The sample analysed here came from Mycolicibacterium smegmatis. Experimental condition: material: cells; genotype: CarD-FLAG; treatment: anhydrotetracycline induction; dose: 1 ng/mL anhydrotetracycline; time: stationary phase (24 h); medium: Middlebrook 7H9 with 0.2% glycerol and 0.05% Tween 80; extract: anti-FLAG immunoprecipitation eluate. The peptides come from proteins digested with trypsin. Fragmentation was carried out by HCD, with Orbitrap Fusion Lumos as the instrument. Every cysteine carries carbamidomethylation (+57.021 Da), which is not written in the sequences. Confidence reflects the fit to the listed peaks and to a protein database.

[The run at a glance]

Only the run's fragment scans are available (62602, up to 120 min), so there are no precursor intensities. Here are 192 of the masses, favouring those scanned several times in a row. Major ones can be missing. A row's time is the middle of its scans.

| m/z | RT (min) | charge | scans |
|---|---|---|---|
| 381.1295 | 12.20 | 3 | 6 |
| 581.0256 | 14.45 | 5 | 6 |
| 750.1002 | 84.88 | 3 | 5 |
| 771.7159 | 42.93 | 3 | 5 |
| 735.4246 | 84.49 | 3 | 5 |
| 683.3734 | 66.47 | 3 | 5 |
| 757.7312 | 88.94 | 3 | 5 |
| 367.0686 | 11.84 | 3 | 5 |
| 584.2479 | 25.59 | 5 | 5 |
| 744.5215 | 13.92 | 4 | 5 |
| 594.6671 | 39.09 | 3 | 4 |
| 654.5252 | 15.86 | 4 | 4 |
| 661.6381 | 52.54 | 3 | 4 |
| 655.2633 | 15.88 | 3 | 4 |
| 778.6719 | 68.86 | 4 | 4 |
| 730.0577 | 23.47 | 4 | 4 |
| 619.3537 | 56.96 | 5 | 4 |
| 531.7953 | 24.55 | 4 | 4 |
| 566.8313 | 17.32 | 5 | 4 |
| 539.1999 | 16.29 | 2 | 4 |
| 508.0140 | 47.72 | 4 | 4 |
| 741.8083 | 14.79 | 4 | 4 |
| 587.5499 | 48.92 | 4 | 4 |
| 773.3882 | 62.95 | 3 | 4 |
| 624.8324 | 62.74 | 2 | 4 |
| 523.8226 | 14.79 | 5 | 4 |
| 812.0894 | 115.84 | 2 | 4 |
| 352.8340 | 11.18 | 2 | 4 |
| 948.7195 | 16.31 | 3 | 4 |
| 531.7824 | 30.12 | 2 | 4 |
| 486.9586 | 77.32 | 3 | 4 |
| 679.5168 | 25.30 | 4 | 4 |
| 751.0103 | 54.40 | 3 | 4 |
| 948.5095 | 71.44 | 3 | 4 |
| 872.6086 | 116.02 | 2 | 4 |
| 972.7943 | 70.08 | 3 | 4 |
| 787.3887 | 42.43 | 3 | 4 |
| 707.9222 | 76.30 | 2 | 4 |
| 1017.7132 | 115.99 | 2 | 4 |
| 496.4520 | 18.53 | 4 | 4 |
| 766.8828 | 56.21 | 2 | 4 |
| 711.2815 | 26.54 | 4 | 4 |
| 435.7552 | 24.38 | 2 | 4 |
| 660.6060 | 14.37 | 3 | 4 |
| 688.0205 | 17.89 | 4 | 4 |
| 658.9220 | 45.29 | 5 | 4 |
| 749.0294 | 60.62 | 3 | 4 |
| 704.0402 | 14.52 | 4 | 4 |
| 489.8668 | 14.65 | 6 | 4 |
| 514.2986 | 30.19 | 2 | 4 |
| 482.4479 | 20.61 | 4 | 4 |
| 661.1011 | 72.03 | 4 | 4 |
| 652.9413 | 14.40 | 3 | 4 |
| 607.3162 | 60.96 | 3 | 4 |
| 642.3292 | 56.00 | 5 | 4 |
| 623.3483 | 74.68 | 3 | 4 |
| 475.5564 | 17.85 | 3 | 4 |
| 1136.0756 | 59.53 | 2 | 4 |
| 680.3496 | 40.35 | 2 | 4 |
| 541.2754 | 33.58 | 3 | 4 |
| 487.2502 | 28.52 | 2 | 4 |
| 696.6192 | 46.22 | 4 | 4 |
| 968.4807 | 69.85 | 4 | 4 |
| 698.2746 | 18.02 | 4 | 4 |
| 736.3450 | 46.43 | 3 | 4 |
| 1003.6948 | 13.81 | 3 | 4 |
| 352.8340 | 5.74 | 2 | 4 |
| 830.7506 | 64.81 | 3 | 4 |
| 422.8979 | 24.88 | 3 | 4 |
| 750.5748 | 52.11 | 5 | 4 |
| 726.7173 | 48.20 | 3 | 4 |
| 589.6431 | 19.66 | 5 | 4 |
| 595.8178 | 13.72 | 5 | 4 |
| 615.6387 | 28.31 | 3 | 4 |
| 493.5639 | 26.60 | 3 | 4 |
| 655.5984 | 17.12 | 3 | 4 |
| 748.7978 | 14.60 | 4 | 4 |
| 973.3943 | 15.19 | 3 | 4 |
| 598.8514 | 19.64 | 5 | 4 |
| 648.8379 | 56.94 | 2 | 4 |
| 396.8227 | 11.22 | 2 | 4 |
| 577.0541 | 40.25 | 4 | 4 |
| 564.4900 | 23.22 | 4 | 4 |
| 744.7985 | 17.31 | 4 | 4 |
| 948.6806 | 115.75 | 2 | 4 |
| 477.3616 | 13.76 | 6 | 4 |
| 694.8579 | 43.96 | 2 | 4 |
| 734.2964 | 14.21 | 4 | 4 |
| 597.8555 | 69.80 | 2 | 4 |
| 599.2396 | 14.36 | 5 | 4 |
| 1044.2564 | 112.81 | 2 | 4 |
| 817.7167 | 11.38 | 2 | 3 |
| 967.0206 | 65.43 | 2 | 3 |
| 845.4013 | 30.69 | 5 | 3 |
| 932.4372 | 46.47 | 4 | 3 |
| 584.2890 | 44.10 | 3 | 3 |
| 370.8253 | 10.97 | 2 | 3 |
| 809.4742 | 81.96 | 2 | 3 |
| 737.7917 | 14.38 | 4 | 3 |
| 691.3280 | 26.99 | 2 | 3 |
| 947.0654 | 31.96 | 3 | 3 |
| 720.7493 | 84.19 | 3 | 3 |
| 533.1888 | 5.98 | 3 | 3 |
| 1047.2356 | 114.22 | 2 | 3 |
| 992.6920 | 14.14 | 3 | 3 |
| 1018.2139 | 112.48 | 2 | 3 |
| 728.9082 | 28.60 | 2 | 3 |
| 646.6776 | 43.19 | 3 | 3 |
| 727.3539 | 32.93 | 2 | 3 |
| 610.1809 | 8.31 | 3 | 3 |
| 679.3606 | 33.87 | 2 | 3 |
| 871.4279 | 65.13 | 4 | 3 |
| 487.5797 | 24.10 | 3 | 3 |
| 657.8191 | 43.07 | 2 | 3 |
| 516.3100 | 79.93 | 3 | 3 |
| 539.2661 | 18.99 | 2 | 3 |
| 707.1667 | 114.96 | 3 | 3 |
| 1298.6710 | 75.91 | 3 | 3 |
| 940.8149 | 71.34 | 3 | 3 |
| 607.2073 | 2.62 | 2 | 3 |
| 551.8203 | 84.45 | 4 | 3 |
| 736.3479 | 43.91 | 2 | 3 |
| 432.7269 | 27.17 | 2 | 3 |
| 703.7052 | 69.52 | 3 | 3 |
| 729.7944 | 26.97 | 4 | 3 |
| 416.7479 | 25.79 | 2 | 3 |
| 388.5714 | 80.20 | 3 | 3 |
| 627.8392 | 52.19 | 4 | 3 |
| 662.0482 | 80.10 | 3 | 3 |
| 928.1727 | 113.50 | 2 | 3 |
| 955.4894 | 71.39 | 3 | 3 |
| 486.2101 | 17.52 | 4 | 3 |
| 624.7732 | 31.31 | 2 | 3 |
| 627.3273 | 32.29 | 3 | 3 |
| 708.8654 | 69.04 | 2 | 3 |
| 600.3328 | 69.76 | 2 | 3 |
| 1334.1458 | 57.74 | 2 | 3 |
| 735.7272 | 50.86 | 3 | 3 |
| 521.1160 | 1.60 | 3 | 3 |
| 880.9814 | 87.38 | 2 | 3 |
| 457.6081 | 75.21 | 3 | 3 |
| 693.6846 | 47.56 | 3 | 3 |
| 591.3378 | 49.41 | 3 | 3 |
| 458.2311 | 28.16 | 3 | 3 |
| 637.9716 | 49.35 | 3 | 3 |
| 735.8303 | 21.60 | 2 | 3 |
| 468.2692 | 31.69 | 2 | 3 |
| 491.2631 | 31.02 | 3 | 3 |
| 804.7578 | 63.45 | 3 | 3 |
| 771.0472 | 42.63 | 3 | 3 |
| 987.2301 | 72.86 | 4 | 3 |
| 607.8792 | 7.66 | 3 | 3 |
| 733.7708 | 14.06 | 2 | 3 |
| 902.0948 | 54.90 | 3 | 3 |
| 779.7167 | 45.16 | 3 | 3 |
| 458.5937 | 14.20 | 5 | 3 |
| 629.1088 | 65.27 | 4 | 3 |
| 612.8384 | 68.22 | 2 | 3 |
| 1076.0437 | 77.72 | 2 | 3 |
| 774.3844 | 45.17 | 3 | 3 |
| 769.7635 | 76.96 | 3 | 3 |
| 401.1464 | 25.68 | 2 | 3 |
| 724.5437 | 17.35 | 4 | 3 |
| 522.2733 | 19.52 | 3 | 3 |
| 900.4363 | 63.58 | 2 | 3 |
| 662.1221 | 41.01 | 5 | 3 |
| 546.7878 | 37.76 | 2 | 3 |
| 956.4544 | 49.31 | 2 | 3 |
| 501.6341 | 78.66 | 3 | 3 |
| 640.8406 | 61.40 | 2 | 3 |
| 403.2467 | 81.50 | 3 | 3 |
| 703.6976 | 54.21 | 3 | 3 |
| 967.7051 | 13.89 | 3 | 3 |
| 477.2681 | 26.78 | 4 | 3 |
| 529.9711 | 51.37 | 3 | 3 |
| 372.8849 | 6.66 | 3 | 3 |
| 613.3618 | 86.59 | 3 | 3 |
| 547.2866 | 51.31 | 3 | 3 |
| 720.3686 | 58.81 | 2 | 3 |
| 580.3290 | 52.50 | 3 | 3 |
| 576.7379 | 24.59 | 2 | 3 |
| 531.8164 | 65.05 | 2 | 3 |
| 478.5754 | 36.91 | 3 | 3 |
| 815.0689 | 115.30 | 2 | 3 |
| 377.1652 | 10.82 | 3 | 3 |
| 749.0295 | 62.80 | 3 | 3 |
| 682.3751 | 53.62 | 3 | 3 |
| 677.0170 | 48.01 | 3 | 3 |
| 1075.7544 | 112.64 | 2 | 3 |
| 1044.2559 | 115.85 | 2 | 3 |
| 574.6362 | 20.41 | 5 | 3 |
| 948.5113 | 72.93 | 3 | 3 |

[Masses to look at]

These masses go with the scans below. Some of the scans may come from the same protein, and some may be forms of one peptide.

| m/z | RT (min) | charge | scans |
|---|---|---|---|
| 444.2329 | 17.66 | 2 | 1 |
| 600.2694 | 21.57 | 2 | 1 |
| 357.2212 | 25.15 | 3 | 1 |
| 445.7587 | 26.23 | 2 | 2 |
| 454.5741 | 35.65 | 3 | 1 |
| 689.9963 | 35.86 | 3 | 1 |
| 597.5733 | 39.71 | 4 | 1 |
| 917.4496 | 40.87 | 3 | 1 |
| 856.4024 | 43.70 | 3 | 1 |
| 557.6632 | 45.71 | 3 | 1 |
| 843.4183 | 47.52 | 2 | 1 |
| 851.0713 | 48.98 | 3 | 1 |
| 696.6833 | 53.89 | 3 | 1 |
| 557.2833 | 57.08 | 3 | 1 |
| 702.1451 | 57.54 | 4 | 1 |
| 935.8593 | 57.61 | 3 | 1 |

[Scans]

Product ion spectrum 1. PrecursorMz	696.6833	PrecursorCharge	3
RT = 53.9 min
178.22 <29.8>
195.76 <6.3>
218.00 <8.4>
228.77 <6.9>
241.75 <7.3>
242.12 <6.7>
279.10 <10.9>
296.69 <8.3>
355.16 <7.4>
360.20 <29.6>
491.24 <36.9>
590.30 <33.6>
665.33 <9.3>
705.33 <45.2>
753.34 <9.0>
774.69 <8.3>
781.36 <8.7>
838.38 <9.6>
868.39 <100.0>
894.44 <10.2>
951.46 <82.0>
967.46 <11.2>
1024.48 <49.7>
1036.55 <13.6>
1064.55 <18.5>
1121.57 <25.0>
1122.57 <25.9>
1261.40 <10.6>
Assignment: FDRAYAGLGIGVYDVMGAGR, probability 0.99
From: Glycerol-3-phosphate dehydrogenase (MSMEG_6761, A0R730)
Fragment annotation:
- 360.20: y4
- 491.24: y5
- 590.30: y6
- 705.33: y7
- 868.39: y8
- 967.46: y9
- 1024.48: y10
- 781.36: b7
- 894.44: b8
- 951.46: b9
- 1064.55: b10
- 1121.57: b11
- 1036.55: a10
- 279.10: int(YD)
- 1122.57: b11 13C

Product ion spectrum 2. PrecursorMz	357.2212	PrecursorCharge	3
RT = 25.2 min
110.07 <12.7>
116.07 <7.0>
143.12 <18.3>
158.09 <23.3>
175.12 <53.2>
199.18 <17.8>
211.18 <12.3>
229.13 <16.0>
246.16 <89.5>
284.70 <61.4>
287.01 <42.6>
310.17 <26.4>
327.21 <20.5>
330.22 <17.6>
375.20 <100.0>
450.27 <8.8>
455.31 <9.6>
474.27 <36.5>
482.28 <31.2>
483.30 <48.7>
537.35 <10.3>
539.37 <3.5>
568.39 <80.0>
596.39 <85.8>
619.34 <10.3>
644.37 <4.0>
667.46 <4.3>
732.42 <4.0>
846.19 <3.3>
Assignment: GLRVGLVEAR, probability 0.99
From: Glycerol-3-phosphate dehydrogenase (MSMEG_6761, A0R730)
Fragment annotation:
- 175.12: y1
- 246.16: y2
- 375.20: y3
- 474.27: y4
- 644.37: y6
- 450.27: y8++
- 327.21: b3
- 483.30: b5
- 596.39: b6
- 158.09: y1-NH3
- 229.13: y2-NH3
- 143.12: a2
- 455.31: a5
- 568.39: a6

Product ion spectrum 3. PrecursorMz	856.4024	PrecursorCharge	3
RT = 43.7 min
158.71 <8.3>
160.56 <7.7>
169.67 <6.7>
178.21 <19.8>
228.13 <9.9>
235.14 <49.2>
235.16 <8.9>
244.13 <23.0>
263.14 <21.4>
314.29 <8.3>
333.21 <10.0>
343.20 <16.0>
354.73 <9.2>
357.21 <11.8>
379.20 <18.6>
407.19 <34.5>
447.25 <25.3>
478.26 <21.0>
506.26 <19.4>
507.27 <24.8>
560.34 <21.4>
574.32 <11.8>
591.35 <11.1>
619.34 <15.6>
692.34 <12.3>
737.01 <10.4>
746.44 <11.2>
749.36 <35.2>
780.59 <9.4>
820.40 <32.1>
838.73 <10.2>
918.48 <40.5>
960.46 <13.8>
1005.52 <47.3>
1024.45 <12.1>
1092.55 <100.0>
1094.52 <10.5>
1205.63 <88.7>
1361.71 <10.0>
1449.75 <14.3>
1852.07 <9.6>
Assignment: QVINATGVWTDETQGM[Oxidation]AGGQGQFR, probability 0.90
From: Glycerol-3-phosphate dehydrogenase (MSMEG_6761, A0R730)
Fragment annotation:
- 507.27: y4
- 692.34: y6
- 749.36: y7
- 820.40: y8
- 1024.45: y10
- 228.13: b2
- 960.46: y10-CH4SO

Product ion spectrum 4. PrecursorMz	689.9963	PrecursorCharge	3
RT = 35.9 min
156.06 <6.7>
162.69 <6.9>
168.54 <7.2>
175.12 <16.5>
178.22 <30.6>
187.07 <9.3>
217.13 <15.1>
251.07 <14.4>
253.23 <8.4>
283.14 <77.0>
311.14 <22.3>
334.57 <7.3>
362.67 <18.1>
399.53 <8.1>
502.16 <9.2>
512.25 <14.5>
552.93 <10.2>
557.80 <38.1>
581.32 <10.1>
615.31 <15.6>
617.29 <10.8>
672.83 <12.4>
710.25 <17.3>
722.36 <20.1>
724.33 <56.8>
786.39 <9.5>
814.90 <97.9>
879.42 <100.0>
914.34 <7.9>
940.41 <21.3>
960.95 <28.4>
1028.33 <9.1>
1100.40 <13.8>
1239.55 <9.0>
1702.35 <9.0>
Assignment: FYEGQVDDARHTMMLVR, probability 0.99
From: Glycerol-3-phosphate dehydrogenase (MSMEG_6761, A0R730)
Fragment annotation:
- 175.12: y1
- 557.80: y9++
- 615.31: y10++
- 672.83: y11++
- 722.36: y12++
- 786.39: y13++
- 814.90: y14++
- 879.42: y15++
- 960.95: y16++
- 311.14: b2
- 724.33: b6
- 283.14: a2
- 187.07: int(EG)
Apparently also in the isolation window: AHPDCEFGGEPFTAAEVTDPDEHAR/4 at m/z 689.55, with y4 512.25, b6 710.25, y8 940.41, b10 1100.40, y11 1239.55

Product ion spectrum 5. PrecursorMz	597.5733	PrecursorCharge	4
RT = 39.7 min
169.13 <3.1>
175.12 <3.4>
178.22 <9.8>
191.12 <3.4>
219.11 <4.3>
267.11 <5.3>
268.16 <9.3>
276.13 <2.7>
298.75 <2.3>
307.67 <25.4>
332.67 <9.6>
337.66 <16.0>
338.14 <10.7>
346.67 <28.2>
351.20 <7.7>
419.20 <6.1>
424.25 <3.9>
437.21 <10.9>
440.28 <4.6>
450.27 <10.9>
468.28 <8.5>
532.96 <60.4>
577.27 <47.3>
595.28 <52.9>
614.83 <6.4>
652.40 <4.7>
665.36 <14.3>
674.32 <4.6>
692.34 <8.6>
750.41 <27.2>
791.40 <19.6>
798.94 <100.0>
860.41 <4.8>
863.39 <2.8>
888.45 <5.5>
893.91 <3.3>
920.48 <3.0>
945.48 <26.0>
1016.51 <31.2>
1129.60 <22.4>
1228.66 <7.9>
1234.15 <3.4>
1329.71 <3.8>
Assignment: EHAVASPVPGLTVIAGGKYTTYR, probability 0.98
From: Glycerol-3-phosphate dehydrogenase (MSMEG_6761, A0R730)
Fragment annotation:
- 175.12: y1
- 1016.51: y9
- 1129.60: y10
- 1228.66: y11
- 614.83: y11++
- 1329.71: y12
- 665.36: y12++
- 798.94: y15++
- 532.96: y15+++
- 267.11: b2
- 338.14: b3
- 437.21: b4
- 219.11: b4++
- 595.28: b6
- 692.34: b7
- 346.67: b7++
- 791.40: b8
- 888.45: b9
- 945.48: b10
- 750.41: b16++
- 419.20: b4-H2O
- 577.27: b6-H2O
- 674.32: b7-H2O
- 337.66: b7-H2O++
- 268.16: int(PGL)
- 351.20: int(PVPG)
- 468.28: int(PGLTV)

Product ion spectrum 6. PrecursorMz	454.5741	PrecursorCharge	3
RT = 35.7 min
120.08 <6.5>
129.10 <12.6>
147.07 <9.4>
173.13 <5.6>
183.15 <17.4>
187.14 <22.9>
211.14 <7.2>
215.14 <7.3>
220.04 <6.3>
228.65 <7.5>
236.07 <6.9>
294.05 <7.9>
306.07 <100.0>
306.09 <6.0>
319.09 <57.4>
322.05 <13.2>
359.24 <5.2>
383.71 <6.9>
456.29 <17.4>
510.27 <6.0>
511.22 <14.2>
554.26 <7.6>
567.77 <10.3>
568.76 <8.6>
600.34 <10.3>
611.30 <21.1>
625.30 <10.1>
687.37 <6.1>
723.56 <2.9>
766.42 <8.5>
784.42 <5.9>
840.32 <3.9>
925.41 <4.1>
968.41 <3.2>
Assignment: TLESFPSGSPAIR, probability 0.99
From: Glycerol-3-phosphate dehydrogenase (MSMEG_6761, A0R730)
Fragment annotation:
- 359.24: y3
- 456.29: y4
- 228.65: y4++
- 600.34: y6
- 687.37: y7
- 784.42: y8
- 215.14: b2
- 766.42: y8-H2O
- 383.71: y8-H2O++
- 187.14: a2
- 120.08: immonium F

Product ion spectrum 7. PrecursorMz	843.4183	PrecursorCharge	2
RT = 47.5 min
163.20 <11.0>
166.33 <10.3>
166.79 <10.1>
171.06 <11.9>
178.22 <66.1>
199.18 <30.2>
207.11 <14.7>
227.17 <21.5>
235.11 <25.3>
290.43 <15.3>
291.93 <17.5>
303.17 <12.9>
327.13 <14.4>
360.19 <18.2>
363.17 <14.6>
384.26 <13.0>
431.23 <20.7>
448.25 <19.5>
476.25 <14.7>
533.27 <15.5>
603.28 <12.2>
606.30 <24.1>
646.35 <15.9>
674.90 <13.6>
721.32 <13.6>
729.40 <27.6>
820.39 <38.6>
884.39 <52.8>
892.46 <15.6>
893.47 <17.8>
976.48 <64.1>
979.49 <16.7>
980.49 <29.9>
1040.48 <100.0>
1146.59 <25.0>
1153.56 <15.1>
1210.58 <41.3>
Assignment: AYAGLGIGVYDVM[Oxidation]GAGR, probability 0.99
From: Glycerol-3-phosphate dehydrogenase (MSMEG_6761, A0R730)
Fragment annotation:
- 360.19: y4
- 606.30: y6
- 721.32: y7
- 884.39: y8
- 1040.48: y10
- 1153.56: y11
- 1210.58: y12
- 235.11: b2
- 363.17: b4
- 476.25: b5
- 533.27: b6
- 646.35: b7
- 820.39: y8-CH4SO
- 976.48: y10-CH4SO
- 1146.59: y12-CH4SO
- 207.11: a2
- 448.25: a5

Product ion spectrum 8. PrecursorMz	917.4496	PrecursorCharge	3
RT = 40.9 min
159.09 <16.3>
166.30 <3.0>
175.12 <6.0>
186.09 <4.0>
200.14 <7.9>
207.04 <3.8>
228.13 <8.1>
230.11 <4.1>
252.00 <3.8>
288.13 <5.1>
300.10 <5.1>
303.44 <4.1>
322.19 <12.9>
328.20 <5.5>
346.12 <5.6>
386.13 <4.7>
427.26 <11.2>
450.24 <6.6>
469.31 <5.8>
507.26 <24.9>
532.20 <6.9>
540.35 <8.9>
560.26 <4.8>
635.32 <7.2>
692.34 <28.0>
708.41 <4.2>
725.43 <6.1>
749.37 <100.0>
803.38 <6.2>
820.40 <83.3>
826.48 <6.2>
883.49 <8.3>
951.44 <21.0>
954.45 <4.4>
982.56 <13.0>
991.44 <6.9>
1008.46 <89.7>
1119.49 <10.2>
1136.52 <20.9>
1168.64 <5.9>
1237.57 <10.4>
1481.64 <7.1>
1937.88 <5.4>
Against scan 3, this peptide measures about 183.14 Da heavier. Shared peaks include that scan's y4, y6, y7 and y8.
Assignment: AKQVINATGVWTDETQGMAGGQGQFR, probability 0.99
From: Glycerol-3-phosphate dehydrogenase (MSMEG_6761, A0R730)
Fragment annotation:
- 175.12: y1
- 322.19: y2
- 450.24: y3
- 507.26: y4
- 635.32: y5
- 692.34: y6
- 749.37: y7
- 820.40: y8
- 951.44: y9
- 1008.46: y10
- 1136.52: y11
- 1237.57: y12
- 1481.64: y14
- 200.14: b2
- 328.20: b3
- 427.26: b4
- 540.35: b5
- 725.43: b7
- 826.48: b8
- 883.49: b9
- 982.56: b10
- 1168.64: b11
- 803.38: y8-NH3
- 991.44: y10-NH3
- 1119.49: y11-NH3
- 560.26: y11-NH3++
- 186.09: int(NA)
- 228.13: int(QV)
- 230.11: int(TQ)
- 288.13: int(WT)
- 346.12: int(TDE)
- 469.31: int(KQVI)
- 532.20: int(WTDE)
- 159.09: immonium W

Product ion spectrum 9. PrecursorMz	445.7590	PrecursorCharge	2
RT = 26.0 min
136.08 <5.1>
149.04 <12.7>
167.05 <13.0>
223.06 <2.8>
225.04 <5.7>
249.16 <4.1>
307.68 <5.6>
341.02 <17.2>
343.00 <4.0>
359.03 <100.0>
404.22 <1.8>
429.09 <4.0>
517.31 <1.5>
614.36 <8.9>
Assignment: IYPLQTR, probability 0.80
From: Glycerol-3-phosphate dehydrogenase (MSMEG_6761, A0R730), if the peptide is right
Fragment annotation:
- 404.22: y3
- 517.31: y4
- 614.36: y5
- 307.68: y5++
- 249.16: a2
- 136.08: immonium Y

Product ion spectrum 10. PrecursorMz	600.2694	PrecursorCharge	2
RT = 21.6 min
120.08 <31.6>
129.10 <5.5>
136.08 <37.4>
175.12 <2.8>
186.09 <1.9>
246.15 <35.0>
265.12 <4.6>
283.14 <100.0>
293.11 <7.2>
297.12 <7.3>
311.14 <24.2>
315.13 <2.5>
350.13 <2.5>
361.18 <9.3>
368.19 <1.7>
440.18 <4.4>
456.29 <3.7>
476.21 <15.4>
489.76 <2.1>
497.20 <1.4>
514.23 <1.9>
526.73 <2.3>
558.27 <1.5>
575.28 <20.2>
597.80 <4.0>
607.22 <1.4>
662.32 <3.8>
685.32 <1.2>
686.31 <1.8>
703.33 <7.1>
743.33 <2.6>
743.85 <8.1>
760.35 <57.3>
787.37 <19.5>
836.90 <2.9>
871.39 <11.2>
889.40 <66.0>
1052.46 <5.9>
Compared with scan 4, this peptide measures about 868.44 Da lighter. Shared peaks include scan 4's b2 and y1. Shifted by that mass, divided by the ion's charge: scan 4's y16++ to 526.73 (y9++ here).
Assignment: FYEGQVDDAR, probability 0.99
From: Glycerol-3-phosphate dehydrogenase (MSMEG_6761, A0R730)
Fragment annotation:
- 175.12: y1
- 246.15: y2
- 361.18: y3
- 476.21: y4
- 575.28: y5
- 703.33: y6
- 760.35: y7
- 889.40: y8
- 1052.46: y9
- 526.73: y9++
- 311.14: b2
- 440.18: b3
- 497.20: b4
- 685.32: y6-H2O
- 686.31: y6-NH3
- 743.33: y7-NH3
- 871.39: y8-H2O
- 283.14: a2
- 186.09: int(GQ)
- 265.12: int(YE-CO)
- 293.11: int(YE)
- 297.12: int(EGQ-H2O)
- 315.13: int(EGQ)
- 350.13: int(YEG)
- 120.08: immonium F
- 136.08: immonium Y

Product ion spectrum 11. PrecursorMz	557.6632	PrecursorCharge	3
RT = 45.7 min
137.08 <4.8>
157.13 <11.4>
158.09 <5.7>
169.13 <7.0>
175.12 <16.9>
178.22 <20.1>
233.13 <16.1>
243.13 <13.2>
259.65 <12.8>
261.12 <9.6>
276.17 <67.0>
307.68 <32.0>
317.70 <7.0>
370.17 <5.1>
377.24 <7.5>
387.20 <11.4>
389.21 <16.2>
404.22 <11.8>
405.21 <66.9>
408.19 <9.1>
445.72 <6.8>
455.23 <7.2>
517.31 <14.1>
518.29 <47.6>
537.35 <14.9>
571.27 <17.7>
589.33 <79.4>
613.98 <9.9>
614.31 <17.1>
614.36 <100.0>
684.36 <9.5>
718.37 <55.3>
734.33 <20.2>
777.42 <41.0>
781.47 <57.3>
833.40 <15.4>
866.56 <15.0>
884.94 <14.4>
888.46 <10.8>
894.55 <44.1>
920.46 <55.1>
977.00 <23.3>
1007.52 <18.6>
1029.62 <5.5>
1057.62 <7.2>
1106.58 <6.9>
Assignment: LARPVPFIYPLQTR, probability 0.99
From: Glycerol-3-phosphate dehydrogenase (MSMEG_6761, A0R730)
Fragment annotation:
- 175.12: y1
- 276.17: y2
- 404.22: y3
- 517.31: y4
- 614.36: y5
- 307.68: y5++
- 777.42: y6
- 389.21: y6++
- 537.35: b5
- 317.70: b6++
- 781.47: b7
- 894.55: b8
- 1057.62: b9
- 158.09: y1-NH3
- 387.20: y3-NH3
- 157.13: a2
- 866.56: a8
- 1029.62: a9
- 261.12: int(YP)

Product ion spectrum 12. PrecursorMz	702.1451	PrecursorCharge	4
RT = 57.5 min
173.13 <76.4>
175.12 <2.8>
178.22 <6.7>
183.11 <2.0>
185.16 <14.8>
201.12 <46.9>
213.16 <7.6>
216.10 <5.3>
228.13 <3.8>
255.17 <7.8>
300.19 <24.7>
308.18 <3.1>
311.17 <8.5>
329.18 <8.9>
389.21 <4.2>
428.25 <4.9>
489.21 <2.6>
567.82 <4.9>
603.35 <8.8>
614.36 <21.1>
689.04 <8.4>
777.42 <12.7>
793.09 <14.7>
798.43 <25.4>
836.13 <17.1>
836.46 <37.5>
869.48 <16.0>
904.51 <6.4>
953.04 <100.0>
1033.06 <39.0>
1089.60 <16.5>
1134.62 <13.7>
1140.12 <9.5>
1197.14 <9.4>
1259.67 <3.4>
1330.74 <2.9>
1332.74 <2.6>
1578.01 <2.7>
Compared with scan 11, the neutral mass is about 1134.58 Da heavier. Recurring here: scan 11's y1, y5, y6 and y6++.
Assignment: SLVLNTLCPHLARPVPFIYPLQTR, probability 0.99
From: Glycerol-3-phosphate dehydrogenase (MSMEG_6761, A0R730)
Fragment annotation:
- 175.12: y1
- 614.36: y5
- 777.42: y6
- 389.21: y6++
- 1134.62: y9
- 567.82: y9++
- 1330.74: y11
- 904.51: y15++
- 603.35: y15+++
- 953.04: y16++
- 1033.06: y17++
- 689.04: y17+++
- 1089.60: y18++
- 1140.12: y19++
- 1197.14: y20++
- 798.43: y20+++
- 836.13: y21+++
- 201.12: b2
- 300.19: b3
- 836.46: b15++
- 183.11: b2-H2O
- 173.13: a2
- 185.16: int(LV-CO)
- 213.16: int(LV)
- 216.10: int(NT)
- 228.13: int(LN)
- 311.17: int(LNT-H2O)
- 329.18: int(LNT)
- 428.25: int(VLNT)
- 489.21: int(NTLC)

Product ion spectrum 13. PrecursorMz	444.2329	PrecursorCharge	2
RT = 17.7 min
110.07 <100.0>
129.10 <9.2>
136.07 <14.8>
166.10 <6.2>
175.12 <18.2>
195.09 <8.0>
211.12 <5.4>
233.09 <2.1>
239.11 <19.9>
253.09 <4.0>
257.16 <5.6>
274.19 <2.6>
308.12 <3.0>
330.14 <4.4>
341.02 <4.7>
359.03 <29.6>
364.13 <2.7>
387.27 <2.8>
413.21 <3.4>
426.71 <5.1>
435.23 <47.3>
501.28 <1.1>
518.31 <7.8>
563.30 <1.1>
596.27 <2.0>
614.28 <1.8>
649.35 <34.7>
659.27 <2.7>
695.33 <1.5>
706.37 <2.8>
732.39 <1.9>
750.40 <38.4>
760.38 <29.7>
Assignment: HTMMLVR, probability 0.99
From: Glycerol-3-phosphate dehydrogenase (MSMEG_6761, A0R730)
Fragment annotation:
- 175.12: y1
- 274.19: y2
- 387.27: y3
- 518.31: y4
- 649.35: y5
- 750.40: y6
- 239.11: b2
- 614.28: b5
- 257.16: y2-NH3
- 501.28: y4-NH3
- 732.39: y6-H2O
- 596.27: b5-H2O
- 695.33: b6-H2O
- 211.12: a2
- 435.23: prec-H2O++
- 233.09: int(TM)
- 364.13: int(TMM)
- 110.07: immonium H

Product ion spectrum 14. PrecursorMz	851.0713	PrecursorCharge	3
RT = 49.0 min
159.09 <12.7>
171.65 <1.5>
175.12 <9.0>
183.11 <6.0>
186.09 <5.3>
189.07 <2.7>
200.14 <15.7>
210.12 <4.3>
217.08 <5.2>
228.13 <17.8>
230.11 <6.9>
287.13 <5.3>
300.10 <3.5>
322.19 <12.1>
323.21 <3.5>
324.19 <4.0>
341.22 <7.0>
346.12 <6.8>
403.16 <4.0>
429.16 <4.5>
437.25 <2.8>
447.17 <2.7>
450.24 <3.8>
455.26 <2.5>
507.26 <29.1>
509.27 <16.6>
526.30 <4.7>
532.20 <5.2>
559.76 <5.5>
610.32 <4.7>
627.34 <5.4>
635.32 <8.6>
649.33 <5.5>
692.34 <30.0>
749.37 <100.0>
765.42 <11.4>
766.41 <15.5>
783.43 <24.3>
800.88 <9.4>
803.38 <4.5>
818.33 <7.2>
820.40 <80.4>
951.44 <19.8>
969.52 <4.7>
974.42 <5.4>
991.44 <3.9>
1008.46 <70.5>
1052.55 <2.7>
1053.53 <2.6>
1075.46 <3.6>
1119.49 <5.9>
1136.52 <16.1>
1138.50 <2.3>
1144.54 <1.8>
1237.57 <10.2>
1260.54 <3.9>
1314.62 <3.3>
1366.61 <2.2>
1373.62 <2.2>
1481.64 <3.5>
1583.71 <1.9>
Relative to scan 3, the neutral mass is about 15.99 Da lighter. Shared peaks include scan 3's b2, y4, y6, y7 and y8. Moved by the same mass: that scan's y10 to 1008.46.
Assignment: QVINATGVWTDETQGMAGGQGQFR, probability 0.99
From: Glycerol-3-phosphate dehydrogenase (MSMEG_6761, A0R730)
Fragment annotation:
- 175.12: y1
- 322.19: y2
- 450.24: y3
- 507.26: y4
- 635.32: y5
- 692.34: y6
- 749.37: y7
- 820.40: y8
- 951.44: y9
- 1008.46: y10
- 1136.52: y11
- 1237.57: y12
- 1366.61: y13
- 1481.64: y14
- 228.13: b2
- 341.22: b3
- 455.26: b4
- 526.30: b5
- 627.34: b6
- 783.43: b8
- 969.52: b9
- 1314.62: b12
- 803.38: y8-NH3
- 991.44: y10-NH3
- 1119.49: y11-NH3
- 210.12: b2-H2O
- 323.21: b3-H2O
- 324.19: b3-NH3
- 437.25: b4-H2O
- 509.27: b5-NH3
- 610.32: b6-NH3
- 765.42: b8-H2O
- 766.41: b8-NH3
- 1052.55: b10-H2O
- 1053.53: b10-NH3
- 200.14: a2
- 186.09: int(NA)
- 189.07: int(GM)
- 217.08: int(TD)
- 230.11: int(TQ)
- 287.13: int(NAT)
- 346.12: int(TDE)
- 403.16: int(WTD)
- 447.17: int(TDET)
- 532.20: int(WTDE)
- 159.09: immonium W

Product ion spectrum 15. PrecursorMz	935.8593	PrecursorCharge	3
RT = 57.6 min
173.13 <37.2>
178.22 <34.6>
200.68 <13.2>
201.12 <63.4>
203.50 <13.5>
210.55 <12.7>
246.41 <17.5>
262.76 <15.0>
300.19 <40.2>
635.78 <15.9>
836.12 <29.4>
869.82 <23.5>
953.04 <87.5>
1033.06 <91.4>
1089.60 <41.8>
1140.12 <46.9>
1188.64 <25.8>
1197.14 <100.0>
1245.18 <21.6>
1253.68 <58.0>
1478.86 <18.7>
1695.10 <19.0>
Same neutral mass as scan 12, at another charge and at about the same time. The peaks in common include that scan's b2, b3, y16++, y17++, y18++, y19++, y20++ and y21+++.
Assignment: SLVLNTLCPHLARPVPFIYPLQTR, probability 0.90
From: Glycerol-3-phosphate dehydrogenase (MSMEG_6761, A0R730)
Fragment annotation:
- 953.04: y16++
- 1033.06: y17++
- 1089.60: y18++
- 1140.12: y19++
- 1197.14: y20++
- 1253.68: y21++
- 836.12: y21+++
- 201.12: b2
- 300.19: b3
- 1188.64: y20-NH3++
- 1245.18: y21-NH3++
- 173.13: a2

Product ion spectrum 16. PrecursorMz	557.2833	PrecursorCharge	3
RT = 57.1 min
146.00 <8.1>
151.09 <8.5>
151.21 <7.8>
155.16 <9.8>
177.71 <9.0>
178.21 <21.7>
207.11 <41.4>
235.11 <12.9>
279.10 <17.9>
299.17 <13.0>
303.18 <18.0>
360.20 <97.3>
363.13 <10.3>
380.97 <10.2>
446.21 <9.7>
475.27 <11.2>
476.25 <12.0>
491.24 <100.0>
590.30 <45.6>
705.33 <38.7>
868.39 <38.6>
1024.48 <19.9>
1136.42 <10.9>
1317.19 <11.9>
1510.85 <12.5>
Compared with scan 7, the neutral mass is about 15.99 Da lighter. The peaks in common include scan 7's b2, b5 and y4. Shifted by that mass: that scan's y6 to 590.30, y7 to 705.33, y8 to 868.39, y10 to 1024.48.
Assignment: AYAGLGIGVYDVMGAGR, probability 0.99
From: Glycerol-3-phosphate dehydrogenase (MSMEG_6761, A0R730)
Fragment annotation:
- 303.18: y3
- 360.20: y4
- 491.24: y5
- 590.30: y6
- 705.33: y7
- 868.39: y8
- 1024.48: y10
- 235.11: b2
- 476.25: b5
- 207.11: a2
- 279.10: int(YD)
- 299.17: int(AGLG)

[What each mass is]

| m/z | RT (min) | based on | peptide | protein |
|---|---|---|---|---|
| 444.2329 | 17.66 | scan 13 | HTMMLVR | Glycerol-3-phosphate dehydrogenase (A0R730) |
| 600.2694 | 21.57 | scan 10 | FYEGQVDDAR | Glycerol-3-phosphate dehydrogenase (A0R730) |
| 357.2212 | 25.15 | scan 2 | GLRVGLVEAR | Glycerol-3-phosphate dehydrogenase (A0R730) |
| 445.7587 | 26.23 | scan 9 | IYPLQTR (uncertain) | Glycerol-3-phosphate dehydrogenase (A0R730), if the peptide is right |
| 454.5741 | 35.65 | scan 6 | TLESFPSGSPAIR | Glycerol-3-phosphate dehydrogenase (A0R730) |
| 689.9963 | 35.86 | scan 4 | FYEGQVDDARHTMMLVR | Glycerol-3-phosphate dehydrogenase (A0R730) |
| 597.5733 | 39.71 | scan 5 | EHAVASPVPGLTVIAGGKYTTYR | Glycerol-3-phosphate dehydrogenase (A0R730) |
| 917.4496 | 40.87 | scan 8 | AKQVINATGVWTDETQGMAGGQGQFR | Glycerol-3-phosphate dehydrogenase (A0R730) |
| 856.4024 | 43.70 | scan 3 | QVINATGVWTDETQGM[Oxidation]AGGQGQFR | Glycerol-3-phosphate dehydrogenase (A0R730) |
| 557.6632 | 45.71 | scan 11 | LARPVPFIYPLQTR | Glycerol-3-phosphate dehydrogenase (A0R730) |
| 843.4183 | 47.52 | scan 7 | AYAGLGIGVYDVM[Oxidation]GAGR | Glycerol-3-phosphate dehydrogenase (A0R730) |
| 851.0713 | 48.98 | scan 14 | QVINATGVWTDETQGMAGGQGQFR | Glycerol-3-phosphate dehydrogenase (A0R730) |
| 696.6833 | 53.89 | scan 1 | FDRAYAGLGIGVYDVMGAGR | Glycerol-3-phosphate dehydrogenase (A0R730) |
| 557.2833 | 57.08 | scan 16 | AYAGLGIGVYDVMGAGR | Glycerol-3-phosphate dehydrogenase (A0R730) |
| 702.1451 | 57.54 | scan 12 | SLVLNTLCPHLARPVPFIYPLQTR | Glycerol-3-phosphate dehydrogenase (A0R730) |
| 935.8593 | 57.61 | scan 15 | SLVLNTLCPHLARPVPFIYPLQTR | Glycerol-3-phosphate dehydrogenase (A0R730) |

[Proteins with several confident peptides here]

- Scans 1, 2, 3, 4, 5, 6, 7, 8, 10, 11, 12, 13, 14, 15 and 16: 12 peptides of Glycerol-3-phosphate dehydrogenase (MSMEG_6761, A0R730). These scans cover residues 47-56, 93-136, 150-162, 167-183, 226-251 and 358-380 of its 568 residues. Scan 9 may belong here too.